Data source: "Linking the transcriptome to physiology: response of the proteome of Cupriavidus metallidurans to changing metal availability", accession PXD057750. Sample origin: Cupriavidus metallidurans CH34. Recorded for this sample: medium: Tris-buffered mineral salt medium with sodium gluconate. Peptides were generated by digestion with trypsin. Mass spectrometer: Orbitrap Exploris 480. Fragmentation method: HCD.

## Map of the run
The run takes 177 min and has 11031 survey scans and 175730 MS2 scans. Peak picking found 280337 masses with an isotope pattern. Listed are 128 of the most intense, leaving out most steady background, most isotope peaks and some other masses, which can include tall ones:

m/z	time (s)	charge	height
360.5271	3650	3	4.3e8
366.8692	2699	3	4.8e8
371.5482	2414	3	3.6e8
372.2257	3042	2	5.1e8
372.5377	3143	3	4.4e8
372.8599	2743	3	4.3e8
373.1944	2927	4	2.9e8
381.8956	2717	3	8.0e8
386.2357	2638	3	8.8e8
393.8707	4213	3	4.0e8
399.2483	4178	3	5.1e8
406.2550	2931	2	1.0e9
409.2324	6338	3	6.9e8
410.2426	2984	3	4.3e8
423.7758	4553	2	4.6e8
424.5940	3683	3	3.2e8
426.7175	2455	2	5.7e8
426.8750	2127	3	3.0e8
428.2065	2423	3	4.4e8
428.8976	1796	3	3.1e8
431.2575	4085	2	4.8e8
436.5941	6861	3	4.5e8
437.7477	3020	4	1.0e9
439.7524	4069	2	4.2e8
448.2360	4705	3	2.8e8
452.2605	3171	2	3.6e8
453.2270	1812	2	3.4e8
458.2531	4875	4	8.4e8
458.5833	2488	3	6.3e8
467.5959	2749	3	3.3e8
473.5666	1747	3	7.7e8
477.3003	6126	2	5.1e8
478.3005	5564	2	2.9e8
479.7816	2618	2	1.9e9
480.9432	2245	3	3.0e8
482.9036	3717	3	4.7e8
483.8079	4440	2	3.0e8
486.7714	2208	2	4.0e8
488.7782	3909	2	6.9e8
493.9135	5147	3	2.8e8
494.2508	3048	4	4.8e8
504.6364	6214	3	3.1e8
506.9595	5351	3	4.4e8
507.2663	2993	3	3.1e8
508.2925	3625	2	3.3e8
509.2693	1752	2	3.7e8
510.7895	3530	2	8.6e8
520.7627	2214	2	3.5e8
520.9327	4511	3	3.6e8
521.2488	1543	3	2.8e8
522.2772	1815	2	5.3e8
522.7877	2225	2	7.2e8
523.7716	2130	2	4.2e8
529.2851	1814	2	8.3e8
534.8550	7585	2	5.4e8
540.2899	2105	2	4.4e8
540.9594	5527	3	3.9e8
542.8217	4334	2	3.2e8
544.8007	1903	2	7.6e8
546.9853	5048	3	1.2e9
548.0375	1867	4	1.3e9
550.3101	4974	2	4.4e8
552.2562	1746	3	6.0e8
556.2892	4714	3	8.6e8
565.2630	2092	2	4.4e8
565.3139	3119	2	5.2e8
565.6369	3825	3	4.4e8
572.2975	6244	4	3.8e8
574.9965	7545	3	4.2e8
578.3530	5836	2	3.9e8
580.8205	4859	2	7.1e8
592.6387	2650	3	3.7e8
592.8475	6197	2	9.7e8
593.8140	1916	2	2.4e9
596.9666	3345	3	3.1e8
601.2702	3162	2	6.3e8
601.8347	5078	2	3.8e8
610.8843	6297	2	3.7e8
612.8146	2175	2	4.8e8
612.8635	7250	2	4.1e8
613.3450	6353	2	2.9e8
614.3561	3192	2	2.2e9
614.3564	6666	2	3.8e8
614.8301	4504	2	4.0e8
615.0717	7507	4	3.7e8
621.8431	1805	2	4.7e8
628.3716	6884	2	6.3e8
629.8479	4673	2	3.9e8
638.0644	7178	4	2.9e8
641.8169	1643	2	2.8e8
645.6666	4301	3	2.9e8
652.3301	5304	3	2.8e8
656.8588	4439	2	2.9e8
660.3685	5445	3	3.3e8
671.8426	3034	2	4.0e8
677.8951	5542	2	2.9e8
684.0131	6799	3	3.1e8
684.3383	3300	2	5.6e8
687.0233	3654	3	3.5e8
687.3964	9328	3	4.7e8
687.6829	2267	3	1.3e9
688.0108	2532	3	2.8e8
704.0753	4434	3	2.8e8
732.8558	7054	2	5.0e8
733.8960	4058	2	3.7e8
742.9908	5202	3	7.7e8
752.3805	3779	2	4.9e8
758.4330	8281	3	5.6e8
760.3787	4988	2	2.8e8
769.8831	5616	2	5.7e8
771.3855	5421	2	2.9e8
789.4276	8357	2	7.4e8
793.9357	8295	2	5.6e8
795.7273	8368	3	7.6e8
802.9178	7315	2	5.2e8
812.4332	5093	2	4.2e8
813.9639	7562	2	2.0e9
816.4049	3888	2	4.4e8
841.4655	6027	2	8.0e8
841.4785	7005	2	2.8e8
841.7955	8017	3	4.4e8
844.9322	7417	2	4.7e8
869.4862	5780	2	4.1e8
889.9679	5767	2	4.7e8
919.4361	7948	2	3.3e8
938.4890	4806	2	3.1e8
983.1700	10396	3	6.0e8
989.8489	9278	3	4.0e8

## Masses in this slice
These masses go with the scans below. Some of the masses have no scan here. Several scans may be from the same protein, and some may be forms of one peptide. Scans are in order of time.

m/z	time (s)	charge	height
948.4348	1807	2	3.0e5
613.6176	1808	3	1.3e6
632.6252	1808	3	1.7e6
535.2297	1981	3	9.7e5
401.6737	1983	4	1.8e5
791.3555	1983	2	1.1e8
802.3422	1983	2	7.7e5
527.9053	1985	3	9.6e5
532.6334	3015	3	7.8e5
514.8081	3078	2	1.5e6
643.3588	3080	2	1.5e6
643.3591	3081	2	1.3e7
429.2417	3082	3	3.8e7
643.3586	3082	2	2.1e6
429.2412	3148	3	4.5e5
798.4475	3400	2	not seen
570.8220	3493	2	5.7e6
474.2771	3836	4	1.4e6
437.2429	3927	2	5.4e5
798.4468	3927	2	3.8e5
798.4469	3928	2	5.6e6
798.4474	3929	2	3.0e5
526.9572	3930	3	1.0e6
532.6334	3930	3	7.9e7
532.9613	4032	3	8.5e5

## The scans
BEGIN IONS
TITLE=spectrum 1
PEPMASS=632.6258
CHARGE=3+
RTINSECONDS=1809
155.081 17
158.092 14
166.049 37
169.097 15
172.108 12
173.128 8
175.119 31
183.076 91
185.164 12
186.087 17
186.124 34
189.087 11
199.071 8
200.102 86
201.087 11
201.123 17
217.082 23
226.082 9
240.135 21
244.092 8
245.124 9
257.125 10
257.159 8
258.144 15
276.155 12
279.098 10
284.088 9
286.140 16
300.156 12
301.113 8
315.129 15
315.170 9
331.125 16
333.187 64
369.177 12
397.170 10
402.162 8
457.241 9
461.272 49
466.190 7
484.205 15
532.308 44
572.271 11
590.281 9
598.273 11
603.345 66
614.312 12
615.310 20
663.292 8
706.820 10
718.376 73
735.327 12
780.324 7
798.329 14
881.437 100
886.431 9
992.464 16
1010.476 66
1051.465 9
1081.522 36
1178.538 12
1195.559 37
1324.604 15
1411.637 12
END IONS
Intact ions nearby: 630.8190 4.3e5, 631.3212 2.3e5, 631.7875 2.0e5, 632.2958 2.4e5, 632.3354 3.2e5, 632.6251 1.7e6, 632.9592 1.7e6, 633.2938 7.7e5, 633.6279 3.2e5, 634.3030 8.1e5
Call: AQGDLSENAEYDAAK[Carbamidomethyl]EK, probability 0.90
From: Transcription elongation factor GreA (greA, Q1LLA5)
Annotation: QG-28 internal = 158.09; a2 = 172.11; LS-28 internal = 173.13; b2-17 = 183.08; QG internal = 186.09; SE-28 internal = 189.09; SE-18 internal = 199.07; b2 = 200.10; AE internal = 201.09; LS internal = 201.12; SE internal = 217.08; EN-18 internal = 226.08; EN internal = 244.09; b3 = 257.13; AK[Carbamidomethyl] internal = 257.16; y2-18 = 258.14; y2 = 276.16; YD internal = 279.10; GDL internal = 286.14; QGD internal = 301.11; ENA internal = 315.13; SEN internal = 331.13; SENA internal = 402.16; AAK[Carbamidomethyl]E internal = 457.24; y3 = 461.27; y4 = 532.31; b6 = 572.27; y5 = 603.35; y6 = 718.38; b8-17 = 798.33; y7 = 881.44; y8-18 = 992.46; y8 = 1010.48; y9 = 1081.52; y10-17 = 1178.54; y10 = 1195.56; y11 = 1324.60; y12 = 1411.64

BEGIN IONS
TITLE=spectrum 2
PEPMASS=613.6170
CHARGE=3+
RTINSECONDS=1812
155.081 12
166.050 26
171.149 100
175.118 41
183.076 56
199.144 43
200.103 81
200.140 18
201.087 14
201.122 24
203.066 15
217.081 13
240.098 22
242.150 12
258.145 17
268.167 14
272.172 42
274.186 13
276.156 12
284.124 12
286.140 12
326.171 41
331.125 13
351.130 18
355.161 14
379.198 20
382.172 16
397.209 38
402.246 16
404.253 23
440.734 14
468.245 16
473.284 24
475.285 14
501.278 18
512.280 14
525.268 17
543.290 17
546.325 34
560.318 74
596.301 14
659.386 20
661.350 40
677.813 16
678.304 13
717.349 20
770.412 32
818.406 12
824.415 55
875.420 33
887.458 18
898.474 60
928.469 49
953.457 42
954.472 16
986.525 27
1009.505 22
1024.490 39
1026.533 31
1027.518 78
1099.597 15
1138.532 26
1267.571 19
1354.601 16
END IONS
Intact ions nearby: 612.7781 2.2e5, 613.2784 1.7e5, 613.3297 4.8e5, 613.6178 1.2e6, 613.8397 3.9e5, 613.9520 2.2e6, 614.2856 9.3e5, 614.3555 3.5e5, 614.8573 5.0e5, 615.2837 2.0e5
Relative to scan 1, the neutral mass is about 57.03 Da lighter. Shared peaks include scan 1's b2 and y2. Shifted by that mass: scan 1's y3 to 404.25, y4 to 475.29, y5 to 546.33, y6 to 661.35, y7 to 824.42.
Call: AQGDLSENAEYDAAKEK, probability 0.99
From: Transcription elongation factor GreA (greA, Q1LLA5)
Annotation: b2-17 = 183.08; b2 = 200.10; b3-17 = 240.10; y2-18 = 258.15; y2 = 276.16; GDL internal = 286.14; SEN internal = 331.13; y3 = 404.25; y4 = 475.29; y5 = 546.33; y6 = 661.35; y12^2 = 677.81; y7 = 824.42; y8 = 953.46; y9 = 1024.49; y10 = 1138.53; y11 = 1267.57; y12 = 1354.60

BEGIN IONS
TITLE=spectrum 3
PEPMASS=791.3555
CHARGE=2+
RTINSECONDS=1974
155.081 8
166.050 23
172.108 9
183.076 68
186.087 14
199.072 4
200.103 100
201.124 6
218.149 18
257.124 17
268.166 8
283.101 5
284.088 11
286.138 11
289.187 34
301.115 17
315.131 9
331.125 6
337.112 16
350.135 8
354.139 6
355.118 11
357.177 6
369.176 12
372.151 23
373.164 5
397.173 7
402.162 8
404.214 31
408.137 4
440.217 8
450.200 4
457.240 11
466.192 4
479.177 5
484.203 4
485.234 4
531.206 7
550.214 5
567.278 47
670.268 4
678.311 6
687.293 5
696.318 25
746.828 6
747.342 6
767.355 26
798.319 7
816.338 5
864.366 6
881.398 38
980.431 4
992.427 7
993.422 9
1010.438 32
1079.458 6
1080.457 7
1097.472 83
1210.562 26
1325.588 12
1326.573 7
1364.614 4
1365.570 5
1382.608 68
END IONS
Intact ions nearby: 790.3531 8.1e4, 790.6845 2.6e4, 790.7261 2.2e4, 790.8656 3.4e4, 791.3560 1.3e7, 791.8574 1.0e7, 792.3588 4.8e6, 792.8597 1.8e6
Against scan 2, the neutral mass is about 257.13 Da lighter. The peaks in common include scan 2's b2. Shifted by that mass: that scan's y4 to 218.15 (y2 here), y5 to 289.19 (y3 here), y6 to 404.21 (y4 here), y7 to 567.28 (y5 here), y8 to 696.32 (y6 here).
Call: AQGDLSENAEYDAAK, probability 0.99
From: Transcription elongation factor GreA (greA, Q1LLA5)
Annotation: a2 = 172.11; b2-17 = 183.08; QG internal = 186.09; b2 = 200.10; y2-17 = 201.12; y2 = 218.15; b3 = 257.12; GDL internal = 286.14; y3 = 289.19; QGD internal = 301.12; ENA internal = 315.13; SEN internal = 331.13; YDA internal = 350.14; b4-18 = 354.14; b4 = 372.15; SENA internal = 402.16; y4 = 404.21; EYD internal = 408.14; a5 = 457.24; AEYD internal = 479.18; b5 = 485.23; y5 = 567.28; y6-18 = 678.31; y6 = 696.32; y14-18^2 = 746.83; y7 = 767.36; b8-17 = 798.32; y8-17 = 864.37; y8 = 881.40; y9-18 = 992.43; y9-17 = 993.42; y9 = 1010.44; y10-18 = 1079.46; y10-18+i = 1080.46; y10 = 1097.47; y11 = 1210.56; y12 = 1325.59; y13-17 = 1365.57; y13 = 1382.61

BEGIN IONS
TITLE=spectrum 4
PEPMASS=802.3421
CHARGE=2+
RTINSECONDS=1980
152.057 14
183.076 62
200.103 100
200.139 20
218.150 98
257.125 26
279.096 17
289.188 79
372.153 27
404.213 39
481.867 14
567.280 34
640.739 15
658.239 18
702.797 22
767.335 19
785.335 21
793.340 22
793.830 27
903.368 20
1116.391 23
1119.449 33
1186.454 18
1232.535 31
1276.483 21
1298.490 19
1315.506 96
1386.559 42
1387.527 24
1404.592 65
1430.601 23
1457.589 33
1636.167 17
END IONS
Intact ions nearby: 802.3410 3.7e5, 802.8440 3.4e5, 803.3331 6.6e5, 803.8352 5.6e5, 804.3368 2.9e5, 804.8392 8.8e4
Compared with scan 3, this peptide measures about 21.97 Da heavier. Recurring here: that scan's b2, b3, b4, y2, y3, y4 and y5. Moved by the same mass: scan 3's y8 to 903.37, y10 to 1119.45, y11 to 1232.54, y13 to 1404.59.
Call: AQGDLSENAEYDAAK with a sodium ion in place of a proton (+21.982 Da); the site is not settled, probability 0.90
From: Transcription elongation factor GreA (greA, Q1LLA5)
Annotation: b2-17 = 183.08; b2 = 200.10; y2-18 = 200.14; y2 = 218.15; b3 = 257.13; YD internal = 279.10; y3 = 289.19; b4 = 372.15; y4 = 404.21; y5 = 567.28; y13^2 = 702.80; precursor-18^2 = 793.34; precursor-17^2 = 793.83; y8 = 903.37; y10 = 1119.45; y11 = 1232.54; b12-17 = 1298.49; b12 = 1315.51; b13 = 1386.56; y13 = 1404.59; b14 = 1457.59

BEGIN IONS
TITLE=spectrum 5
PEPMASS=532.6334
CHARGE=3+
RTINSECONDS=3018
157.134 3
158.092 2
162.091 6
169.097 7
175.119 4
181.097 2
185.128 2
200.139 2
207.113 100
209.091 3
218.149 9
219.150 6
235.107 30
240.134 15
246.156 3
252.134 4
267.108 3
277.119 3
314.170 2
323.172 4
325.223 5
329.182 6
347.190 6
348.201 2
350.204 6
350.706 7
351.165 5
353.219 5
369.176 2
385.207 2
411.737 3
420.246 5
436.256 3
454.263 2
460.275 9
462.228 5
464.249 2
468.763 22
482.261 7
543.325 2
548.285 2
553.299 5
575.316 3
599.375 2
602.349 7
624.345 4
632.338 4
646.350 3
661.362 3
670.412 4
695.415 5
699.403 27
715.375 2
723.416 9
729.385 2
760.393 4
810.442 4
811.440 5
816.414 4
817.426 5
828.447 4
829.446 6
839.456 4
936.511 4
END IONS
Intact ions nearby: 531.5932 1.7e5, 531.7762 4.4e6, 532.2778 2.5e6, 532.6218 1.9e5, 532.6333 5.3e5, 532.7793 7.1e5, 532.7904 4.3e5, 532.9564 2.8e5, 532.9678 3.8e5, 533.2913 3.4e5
Call: AVERPAVINAISEAR, probability 0.90
From: Transcription elongation factor GreA (greA, Q1LLA5)
Annotation: y1-17 = 158.09; y1 = 175.12; y2 = 246.16; y4 = 462.23; b5 = 553.30; y5 = 575.32; b12-18^2 = 602.35; b6 = 624.35; y6 = 646.35; a7 = 695.42; b7 = 723.42; y7 = 760.39
Apparently also in the isolation window: SFEPAAIEAK (2+, m/z 531.78): y2 = 218.15; b2 = 235.11; y3 = 347.19; y4 = 460.28; y7 = 699.40; y8 = 828.45

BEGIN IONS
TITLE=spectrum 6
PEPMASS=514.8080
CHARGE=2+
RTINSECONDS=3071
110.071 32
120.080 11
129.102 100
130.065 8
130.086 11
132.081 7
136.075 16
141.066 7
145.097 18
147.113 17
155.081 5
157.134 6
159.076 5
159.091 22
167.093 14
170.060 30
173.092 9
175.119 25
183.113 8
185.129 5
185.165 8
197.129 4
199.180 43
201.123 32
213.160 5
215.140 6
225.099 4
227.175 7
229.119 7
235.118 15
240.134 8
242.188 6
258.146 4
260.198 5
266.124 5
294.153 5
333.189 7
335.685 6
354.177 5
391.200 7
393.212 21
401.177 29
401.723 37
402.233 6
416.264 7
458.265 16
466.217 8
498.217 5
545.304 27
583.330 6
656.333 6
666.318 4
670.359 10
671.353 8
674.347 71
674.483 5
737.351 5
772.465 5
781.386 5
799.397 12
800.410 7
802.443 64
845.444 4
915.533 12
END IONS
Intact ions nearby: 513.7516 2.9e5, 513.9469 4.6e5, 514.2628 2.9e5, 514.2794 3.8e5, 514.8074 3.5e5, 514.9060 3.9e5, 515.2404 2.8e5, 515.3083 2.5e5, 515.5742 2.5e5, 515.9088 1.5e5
Call: LLKEELQR, probability 0.99
From: Transcription elongation factor GreA (greA, Q1LLA5)
Annotation: y1 = 175.12; a2 = 199.18; b2 = 227.18; y6-17^2 = 393.21; y6^2 = 401.72; y3 = 416.26; y7^2 = 458.27; y4 = 545.30; y5-18 = 656.33; y5 = 674.35; y6 = 802.44; y7 = 915.53

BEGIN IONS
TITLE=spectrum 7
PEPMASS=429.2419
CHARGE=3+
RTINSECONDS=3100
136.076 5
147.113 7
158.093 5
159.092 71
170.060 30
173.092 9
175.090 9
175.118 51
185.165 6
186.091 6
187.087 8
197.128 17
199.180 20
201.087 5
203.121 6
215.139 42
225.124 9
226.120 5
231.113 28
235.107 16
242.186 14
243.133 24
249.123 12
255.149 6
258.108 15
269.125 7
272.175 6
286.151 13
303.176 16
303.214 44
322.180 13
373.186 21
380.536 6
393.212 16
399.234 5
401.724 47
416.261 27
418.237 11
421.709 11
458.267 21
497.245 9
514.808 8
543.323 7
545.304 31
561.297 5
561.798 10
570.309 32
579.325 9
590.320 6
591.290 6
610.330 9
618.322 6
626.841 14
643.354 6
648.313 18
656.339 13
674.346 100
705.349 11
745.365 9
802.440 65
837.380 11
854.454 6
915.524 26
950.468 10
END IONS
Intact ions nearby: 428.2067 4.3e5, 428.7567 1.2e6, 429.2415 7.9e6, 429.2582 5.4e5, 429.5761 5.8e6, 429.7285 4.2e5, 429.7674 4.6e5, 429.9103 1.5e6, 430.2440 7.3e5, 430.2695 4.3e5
Against scan 6, this peptide measures about 257.10 Da heavier. Recurring here: scan 6's y1, y3, y4, y5, y6, y6^2, y7 and y7^2.
Call: GAELLKEELQR, probability 0.99
From: Transcription elongation factor GreA (greA, Q1LLA5)
Annotation: y1-17 = 158.09; AE-28 internal = 173.09; y1 = 175.12; AE internal = 201.09; EL-28 internal = 215.14; EL-18 internal = 225.12; LK internal = 242.19; EL internal = 243.13; b3 = 258.11; y2-17 = 286.15; y2 = 303.18; y6-17^2 = 393.21; y3-17 = 399.23; y6^2 = 401.72; y3 = 416.26; y7^2 = 458.27; y8^2 = 514.81; y4 = 545.30; y9^2 = 579.33; precursor^2 = 643.35; y5-18 = 656.34; y5 = 674.35; y6 = 802.44; y7 = 915.52

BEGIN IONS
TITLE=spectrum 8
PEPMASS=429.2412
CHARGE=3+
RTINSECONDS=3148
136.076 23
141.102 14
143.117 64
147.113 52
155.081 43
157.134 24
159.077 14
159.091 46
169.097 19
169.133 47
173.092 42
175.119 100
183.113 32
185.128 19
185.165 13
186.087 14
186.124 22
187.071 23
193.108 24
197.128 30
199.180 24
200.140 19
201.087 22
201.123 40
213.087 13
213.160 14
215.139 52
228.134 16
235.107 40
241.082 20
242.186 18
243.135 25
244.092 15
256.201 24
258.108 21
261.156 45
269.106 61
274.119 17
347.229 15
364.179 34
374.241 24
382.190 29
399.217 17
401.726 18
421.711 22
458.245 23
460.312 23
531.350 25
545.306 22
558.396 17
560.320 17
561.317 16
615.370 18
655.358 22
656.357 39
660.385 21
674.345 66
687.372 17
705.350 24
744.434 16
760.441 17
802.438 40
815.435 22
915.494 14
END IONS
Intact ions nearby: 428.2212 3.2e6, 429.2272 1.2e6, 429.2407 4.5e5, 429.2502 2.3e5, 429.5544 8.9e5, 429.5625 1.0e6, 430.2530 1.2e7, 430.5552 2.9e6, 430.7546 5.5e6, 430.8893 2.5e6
The same precursor as scan 7. Recurring here: scan 7's b3, y1, y4, y5, y6 and y6^2.
Call: GAELLKEELQR, probability 0.98
From: Transcription elongation factor GreA (greA, Q1LLA5)
Annotation: y1 = 175.12; b3 = 258.11; y6^2 = 401.73; y4 = 545.31; y5 = 674.35; y6 = 802.44

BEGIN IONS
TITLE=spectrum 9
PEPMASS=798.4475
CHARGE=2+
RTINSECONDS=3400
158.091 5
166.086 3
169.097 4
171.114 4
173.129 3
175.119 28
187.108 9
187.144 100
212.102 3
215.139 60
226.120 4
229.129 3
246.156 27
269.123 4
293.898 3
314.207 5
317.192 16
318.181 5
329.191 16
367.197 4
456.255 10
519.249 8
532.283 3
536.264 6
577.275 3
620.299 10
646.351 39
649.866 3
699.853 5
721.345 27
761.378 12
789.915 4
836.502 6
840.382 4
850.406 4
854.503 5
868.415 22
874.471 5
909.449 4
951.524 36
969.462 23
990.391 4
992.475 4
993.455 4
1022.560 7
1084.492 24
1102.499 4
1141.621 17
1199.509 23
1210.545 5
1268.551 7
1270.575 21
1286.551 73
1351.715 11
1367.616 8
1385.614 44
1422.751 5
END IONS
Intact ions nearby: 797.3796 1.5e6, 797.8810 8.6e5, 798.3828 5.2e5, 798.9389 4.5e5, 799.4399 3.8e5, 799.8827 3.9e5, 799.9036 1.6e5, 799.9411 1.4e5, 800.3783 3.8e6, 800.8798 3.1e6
Same neutral mass as scan 5, at another charge, but 6 min later. Recurring here: scan 5's y1, y2 and y6.
Call: AVERPAVINAISEAR, probability 0.90
From: Transcription elongation factor GreA (greA, Q1LLA5)
Annotation: y1-17 = 158.09; b2 = 171.11; y1 = 175.12; y2-17 = 229.13; y2 = 246.16; b4 = 456.26; y6 = 646.35; b8 = 836.50

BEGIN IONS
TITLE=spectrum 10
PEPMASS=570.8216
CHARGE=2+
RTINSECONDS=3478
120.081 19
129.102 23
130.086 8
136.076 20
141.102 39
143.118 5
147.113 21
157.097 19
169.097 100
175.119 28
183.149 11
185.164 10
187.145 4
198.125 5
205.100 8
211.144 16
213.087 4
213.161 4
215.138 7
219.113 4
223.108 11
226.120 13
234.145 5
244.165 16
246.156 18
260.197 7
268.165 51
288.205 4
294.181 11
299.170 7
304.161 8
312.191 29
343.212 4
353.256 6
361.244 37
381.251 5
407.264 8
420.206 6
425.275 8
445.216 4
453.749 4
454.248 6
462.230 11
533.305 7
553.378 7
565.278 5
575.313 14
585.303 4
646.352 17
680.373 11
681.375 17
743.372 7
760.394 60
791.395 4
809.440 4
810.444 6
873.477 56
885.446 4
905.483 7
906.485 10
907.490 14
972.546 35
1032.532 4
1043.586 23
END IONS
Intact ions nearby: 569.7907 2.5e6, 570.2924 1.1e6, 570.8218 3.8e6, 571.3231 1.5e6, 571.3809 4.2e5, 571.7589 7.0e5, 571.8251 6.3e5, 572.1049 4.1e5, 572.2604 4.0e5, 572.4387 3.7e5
Against scan 5, this peptide measures about 455.25 Da lighter. Shared peaks include scan 5's y1, y2, y4, y5, y6 and y7. Shifted by that mass: scan 5's b6 to 169.10 (b2 here), b7 to 268.17 (b3 here).
Call: PAVINAISEAR, probability 0.99
From: Transcription elongation factor GreA (greA, Q1LLA5)
Annotation: a2 = 141.10; b2 = 169.10; y1 = 175.12; VI-28 internal = 185.16; VI internal = 213.16; y2 = 246.16; b3 = 268.17; INA internal = 299.17; a4 = 353.26; b4 = 381.25; y4 = 462.23; y5 = 575.31; y6 = 646.35; y7-17 = 743.37; y7 = 760.39; y8 = 873.48; y9 = 972.55; y10 = 1043.59

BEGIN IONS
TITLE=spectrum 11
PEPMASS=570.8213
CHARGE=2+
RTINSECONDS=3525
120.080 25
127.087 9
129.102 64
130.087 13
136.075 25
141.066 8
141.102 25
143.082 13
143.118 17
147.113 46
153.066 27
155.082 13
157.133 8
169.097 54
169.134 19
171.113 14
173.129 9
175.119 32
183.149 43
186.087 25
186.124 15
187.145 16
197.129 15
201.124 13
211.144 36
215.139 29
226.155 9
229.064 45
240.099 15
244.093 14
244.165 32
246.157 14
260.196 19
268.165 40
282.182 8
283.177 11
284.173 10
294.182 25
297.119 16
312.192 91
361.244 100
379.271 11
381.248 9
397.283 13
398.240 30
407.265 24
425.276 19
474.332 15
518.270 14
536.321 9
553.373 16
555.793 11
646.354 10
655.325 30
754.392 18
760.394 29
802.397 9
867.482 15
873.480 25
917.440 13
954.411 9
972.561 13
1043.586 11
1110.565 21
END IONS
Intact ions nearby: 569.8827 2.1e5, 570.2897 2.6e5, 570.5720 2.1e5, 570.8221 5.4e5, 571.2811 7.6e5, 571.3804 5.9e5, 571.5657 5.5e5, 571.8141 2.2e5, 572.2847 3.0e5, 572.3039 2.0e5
The same precursor as scan 10. The peaks in common include scan 10's b4, y1, y2, y6, y7, y8, y9 and y10.
Call: PAVINAISEAR, probability 0.99
From: Transcription elongation factor GreA (greA, Q1LLA5)
Annotation: a2 = 141.10; b2 = 169.10; y1 = 175.12; y2 = 246.16; b3 = 268.17; b4 = 381.25; y6 = 646.35; y7 = 760.39; y8 = 873.48; y9 = 972.56; y10 = 1043.59

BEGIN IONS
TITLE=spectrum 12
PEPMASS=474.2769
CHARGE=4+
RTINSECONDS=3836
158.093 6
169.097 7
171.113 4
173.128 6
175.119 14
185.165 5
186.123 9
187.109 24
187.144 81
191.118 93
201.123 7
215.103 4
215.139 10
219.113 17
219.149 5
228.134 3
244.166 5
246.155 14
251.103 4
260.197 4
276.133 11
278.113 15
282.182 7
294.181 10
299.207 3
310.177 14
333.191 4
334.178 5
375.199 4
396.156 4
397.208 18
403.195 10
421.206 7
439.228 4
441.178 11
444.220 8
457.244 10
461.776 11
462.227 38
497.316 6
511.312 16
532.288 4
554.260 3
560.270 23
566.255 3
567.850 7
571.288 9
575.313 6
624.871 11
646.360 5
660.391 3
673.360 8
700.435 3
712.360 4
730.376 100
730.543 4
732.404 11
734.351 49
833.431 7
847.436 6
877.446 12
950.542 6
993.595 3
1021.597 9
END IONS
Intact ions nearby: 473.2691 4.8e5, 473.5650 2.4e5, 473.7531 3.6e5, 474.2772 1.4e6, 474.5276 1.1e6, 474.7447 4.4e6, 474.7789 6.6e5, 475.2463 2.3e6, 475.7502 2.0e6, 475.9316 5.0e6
Compared with scan 9, this peptide measures about 298.20 Da heavier. The peaks in common include scan 9's y1, y2 and y6.
Call: LK[Carbamidomethyl]AVERPAVINAISEAR, probability 0.55; alternatively [Carbamidomethyl]-LKAVERPAVINAISEAR, probability 0.30
The doubt is over which residue is modified.
From: Transcription elongation factor GreA (greA, Q1LLA5)
Annotation (best match): y1-17 = 158.09; y1 = 175.12; y2 = 246.16; b2-17 = 282.18; b2 = 299.21; y3 = 375.20; y4-18 = 444.22; b8^2 = 461.78; y4 = 462.23; b9^2 = 511.31; b10^2 = 567.85; y5 = 575.31; b11^2 = 624.87; y6 = 646.36; b12^2 = 660.39; b9 = 1021.60

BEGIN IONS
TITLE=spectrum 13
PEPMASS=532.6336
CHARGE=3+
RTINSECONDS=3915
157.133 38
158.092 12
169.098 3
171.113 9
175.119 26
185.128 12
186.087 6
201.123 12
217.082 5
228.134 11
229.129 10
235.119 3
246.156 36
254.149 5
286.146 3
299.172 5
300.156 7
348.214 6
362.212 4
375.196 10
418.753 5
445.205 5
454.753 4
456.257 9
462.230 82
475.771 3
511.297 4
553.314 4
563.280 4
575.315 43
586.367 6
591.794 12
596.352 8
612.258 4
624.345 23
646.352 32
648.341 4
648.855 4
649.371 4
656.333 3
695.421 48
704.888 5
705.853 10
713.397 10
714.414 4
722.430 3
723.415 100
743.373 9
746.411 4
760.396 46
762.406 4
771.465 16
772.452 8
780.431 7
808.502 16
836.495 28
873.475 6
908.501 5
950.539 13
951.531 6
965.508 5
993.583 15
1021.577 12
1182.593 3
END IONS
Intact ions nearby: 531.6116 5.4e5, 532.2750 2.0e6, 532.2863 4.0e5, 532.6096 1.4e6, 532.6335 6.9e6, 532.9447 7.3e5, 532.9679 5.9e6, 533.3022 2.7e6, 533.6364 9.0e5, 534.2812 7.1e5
Same precursor as scan 5, but 15 min later. The peaks in common include that scan's b6, b7, y1, y2, y4, y5, y6 and y7.
Call: AVERPAVINAISEAR, probability 0.99
From: Transcription elongation factor GreA (greA, Q1LLA5)
Annotation: AI-28 internal = 157.13; y1-17 = 158.09; PA internal = 169.10; b2 = 171.11; y1 = 175.12; AI internal = 185.13; NA internal = 186.09; IS internal = 201.12; SE internal = 217.08; IN internal = 228.13; y2-17 = 229.13; y2 = 246.16; INA internal = 299.17; b3 = 300.16; b7^2 = 362.21; y3 = 375.20; b8^2 = 418.75; y4-17 = 445.21; b4 = 456.26; y4 = 462.23; b9^2 = 475.77; b10^2 = 511.30; b5 = 553.31; y5 = 575.32; a6 = 596.35; b6 = 624.35; y6 = 646.35; a7 = 695.42; y13-17^2 = 704.89; y13^2 = 713.40; b7 = 723.42; y7-17 = 743.37; y7 = 760.40; a8 = 808.50; b8 = 836.50; y8 = 873.48; b9 = 950.54; a10 = 993.58; b10 = 1021.58

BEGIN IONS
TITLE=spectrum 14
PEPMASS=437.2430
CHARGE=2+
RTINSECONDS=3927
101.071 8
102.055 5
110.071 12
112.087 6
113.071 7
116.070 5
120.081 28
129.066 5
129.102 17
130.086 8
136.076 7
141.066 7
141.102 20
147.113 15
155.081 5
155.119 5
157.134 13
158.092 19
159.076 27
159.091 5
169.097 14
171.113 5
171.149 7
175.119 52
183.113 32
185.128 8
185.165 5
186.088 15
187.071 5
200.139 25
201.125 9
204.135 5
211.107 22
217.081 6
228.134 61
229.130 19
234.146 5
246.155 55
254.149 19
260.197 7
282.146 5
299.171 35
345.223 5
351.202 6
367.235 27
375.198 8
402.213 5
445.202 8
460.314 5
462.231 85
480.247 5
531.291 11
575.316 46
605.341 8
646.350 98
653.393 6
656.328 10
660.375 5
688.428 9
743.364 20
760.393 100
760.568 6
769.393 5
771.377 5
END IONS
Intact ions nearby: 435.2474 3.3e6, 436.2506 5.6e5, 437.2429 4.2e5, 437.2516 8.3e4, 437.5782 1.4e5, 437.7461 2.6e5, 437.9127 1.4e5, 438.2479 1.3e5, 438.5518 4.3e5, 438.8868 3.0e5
Relative to scan 11, this peptide measures about 267.16 Da lighter. Shared peaks include scan 11's y1, y2, y6 and y7.
Call: INAISEAR, probability 0.99
From: Transcription elongation factor GreA (greA, Q1LLA5)
Annotation: immonium E = 102.06; immonium R-17 = 112.09; AI-28 internal = 157.13; y1-17 = 158.09; y1 = 175.12; IS-18 internal = 183.11; AI internal = 185.13; NA internal = 186.09; a2 = 200.14; IS internal = 201.13; b2-17 = 211.11; SE internal = 217.08; b2 = 228.13; y2-17 = 229.13; y2 = 246.16; b3-17 = 282.15; b3 = 299.17; y3 = 375.20; y4-17 = 445.20; y4 = 462.23; y5 = 575.32; y6 = 646.35; y7-17 = 743.36; y7 = 760.39

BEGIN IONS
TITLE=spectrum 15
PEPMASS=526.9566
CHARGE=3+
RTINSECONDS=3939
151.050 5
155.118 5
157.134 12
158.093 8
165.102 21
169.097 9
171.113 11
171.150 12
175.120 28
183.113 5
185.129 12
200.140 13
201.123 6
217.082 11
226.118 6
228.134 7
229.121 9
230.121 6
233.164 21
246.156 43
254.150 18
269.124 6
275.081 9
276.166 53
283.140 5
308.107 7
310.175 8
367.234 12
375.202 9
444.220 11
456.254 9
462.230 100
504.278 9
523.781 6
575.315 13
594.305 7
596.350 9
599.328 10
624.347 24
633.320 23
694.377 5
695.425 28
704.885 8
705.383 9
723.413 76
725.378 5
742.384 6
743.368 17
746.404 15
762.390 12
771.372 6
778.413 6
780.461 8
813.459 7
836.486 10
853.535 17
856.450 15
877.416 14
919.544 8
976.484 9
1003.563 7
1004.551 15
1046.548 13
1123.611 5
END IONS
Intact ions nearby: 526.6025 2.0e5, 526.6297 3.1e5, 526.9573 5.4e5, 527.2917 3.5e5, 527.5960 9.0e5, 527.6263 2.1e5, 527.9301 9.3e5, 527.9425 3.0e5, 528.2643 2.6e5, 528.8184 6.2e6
Compared with scan 5, this peptide measures about 17.03 Da lighter. Shared peaks include that scan's b6, b7, y1, y2, y4 and y5. Shifted by that mass: that scan's y7 to 743.37.
Call: AVERPAVIN[Ammonia-loss]AISEAR, probability 0.75; alternatively anything else, probability 0.25
From: Transcription elongation factor GreA (greA, Q1LLA5), if the peptide is right
Annotation: AI-28 internal = 157.13; y1-17 = 158.09; PA internal = 169.10; b2 = 171.11; y1 = 175.12; IS-18 internal = 183.11; AI internal = 185.13; IS internal = 201.12; SE internal = 217.08; y2 = 246.16; VIN[Ammonia-loss] internal = 310.18; y3 = 375.20; y4-18 = 444.22; b4 = 456.25; y4 = 462.23; y5 = 575.32; a6 = 596.35; b6 = 624.35; y13^2 = 704.89; y13^2+i = 705.38; b7 = 723.41; y7 = 743.37; y8 = 856.45; b10 = 1004.55; y11 = 1123.61

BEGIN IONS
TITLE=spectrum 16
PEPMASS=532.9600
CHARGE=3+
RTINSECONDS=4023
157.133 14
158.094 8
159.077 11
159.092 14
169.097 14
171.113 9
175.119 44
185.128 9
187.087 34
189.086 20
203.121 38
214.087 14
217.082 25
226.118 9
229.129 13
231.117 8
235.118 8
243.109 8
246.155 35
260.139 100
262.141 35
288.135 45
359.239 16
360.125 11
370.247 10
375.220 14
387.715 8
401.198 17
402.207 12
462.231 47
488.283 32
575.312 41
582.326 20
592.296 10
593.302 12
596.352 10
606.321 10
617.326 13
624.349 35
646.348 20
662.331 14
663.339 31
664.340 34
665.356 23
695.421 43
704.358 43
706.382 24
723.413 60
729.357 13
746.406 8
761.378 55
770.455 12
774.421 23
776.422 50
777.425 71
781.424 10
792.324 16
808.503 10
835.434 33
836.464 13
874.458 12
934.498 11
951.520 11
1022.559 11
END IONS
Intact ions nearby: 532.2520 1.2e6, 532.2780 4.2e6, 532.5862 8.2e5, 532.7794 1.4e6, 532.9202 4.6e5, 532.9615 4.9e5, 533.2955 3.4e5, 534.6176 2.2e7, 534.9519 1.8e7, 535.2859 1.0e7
Against scan 9, the neutral mass is about 0.98 Da heavier. Recurring here: that scan's b2, y1, y2 and y6.
Call: AVERPAVIN[Deamidated]AISEAR, probability 0.99
From: Transcription elongation factor GreA (greA, Q1LLA5)
Annotation: y1-17 = 158.09; b2 = 171.11; y1 = 175.12; y2-17 = 229.13; y2 = 246.16; y4 = 462.23; y5 = 575.31; a6 = 596.35; b6 = 624.35; y6 = 646.35; a7 = 695.42; b7-17 = 706.38; b7 = 723.41; y7 = 761.38; y8 = 874.46; b9-17 = 934.50; b9 = 951.52; b10 = 1022.56

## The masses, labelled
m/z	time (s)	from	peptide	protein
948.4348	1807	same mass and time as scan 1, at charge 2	AQGDLSENAEYDAAK[Carbamidomethyl]EK	greA
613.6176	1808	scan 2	AQGDLSENAEYDAAKEK	greA
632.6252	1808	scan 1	AQGDLSENAEYDAAK[Carbamidomethyl]EK	greA
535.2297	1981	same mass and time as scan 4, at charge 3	AQGDLSENAEYDAAK, carrying a sodium ion in place of a proton (+21.982 Da) at an undetermined site	greA
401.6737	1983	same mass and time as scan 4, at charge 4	AQGDLSENAEYDAAK + a sodium ion in place of a proton (+21.982 Da) (site open)	greA
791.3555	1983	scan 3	AQGDLSENAEYDAAK	greA
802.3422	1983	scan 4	AQGDLSENAEYDAAK with a sodium ion in place of a proton (+21.982 Da) (unlocalised)	greA
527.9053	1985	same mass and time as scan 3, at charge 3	AQGDLSENAEYDAAK	greA
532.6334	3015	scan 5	AVERPAVINAISEAR	greA
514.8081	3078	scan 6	LLKEELQR	greA
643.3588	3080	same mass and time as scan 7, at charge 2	GAELLKEELQR	greA
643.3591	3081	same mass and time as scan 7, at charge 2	GAELLKEELQR	greA
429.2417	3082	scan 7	GAELLKEELQR	greA
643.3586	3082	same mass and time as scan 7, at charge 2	GAELLKEELQR	greA
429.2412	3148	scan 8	GAELLKEELQR	greA
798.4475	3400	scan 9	AVERPAVINAISEAR	greA
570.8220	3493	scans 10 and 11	PAVINAISEAR	greA
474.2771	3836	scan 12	LK[Carbamidomethyl]AVERPAVINAISEAR (site uncertain)	greA
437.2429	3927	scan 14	INAISEAR	greA
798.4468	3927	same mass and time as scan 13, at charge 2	AVERPAVINAISEAR	greA
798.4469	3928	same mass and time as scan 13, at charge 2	AVERPAVINAISEAR	greA
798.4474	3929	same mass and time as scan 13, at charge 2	AVERPAVINAISEAR	greA
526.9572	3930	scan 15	AVERPAVIN[Ammonia-loss]AISEAR (uncertain)	greA, if the peptide is right
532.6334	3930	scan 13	AVERPAVINAISEAR	greA
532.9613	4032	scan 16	AVERPAVIN[Deamidated]AISEAR	greA

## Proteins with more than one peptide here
- Scans 1, 2, 3, 4, 5, 6, 7, 8, 9, 10, 11, 12, 13, 14 and 16: 8 peptides of Transcription elongation factor GreA (greA, Q1LLA5). These scans cover residues 25-69 of its 173 residues. Scan 15 may belong here too.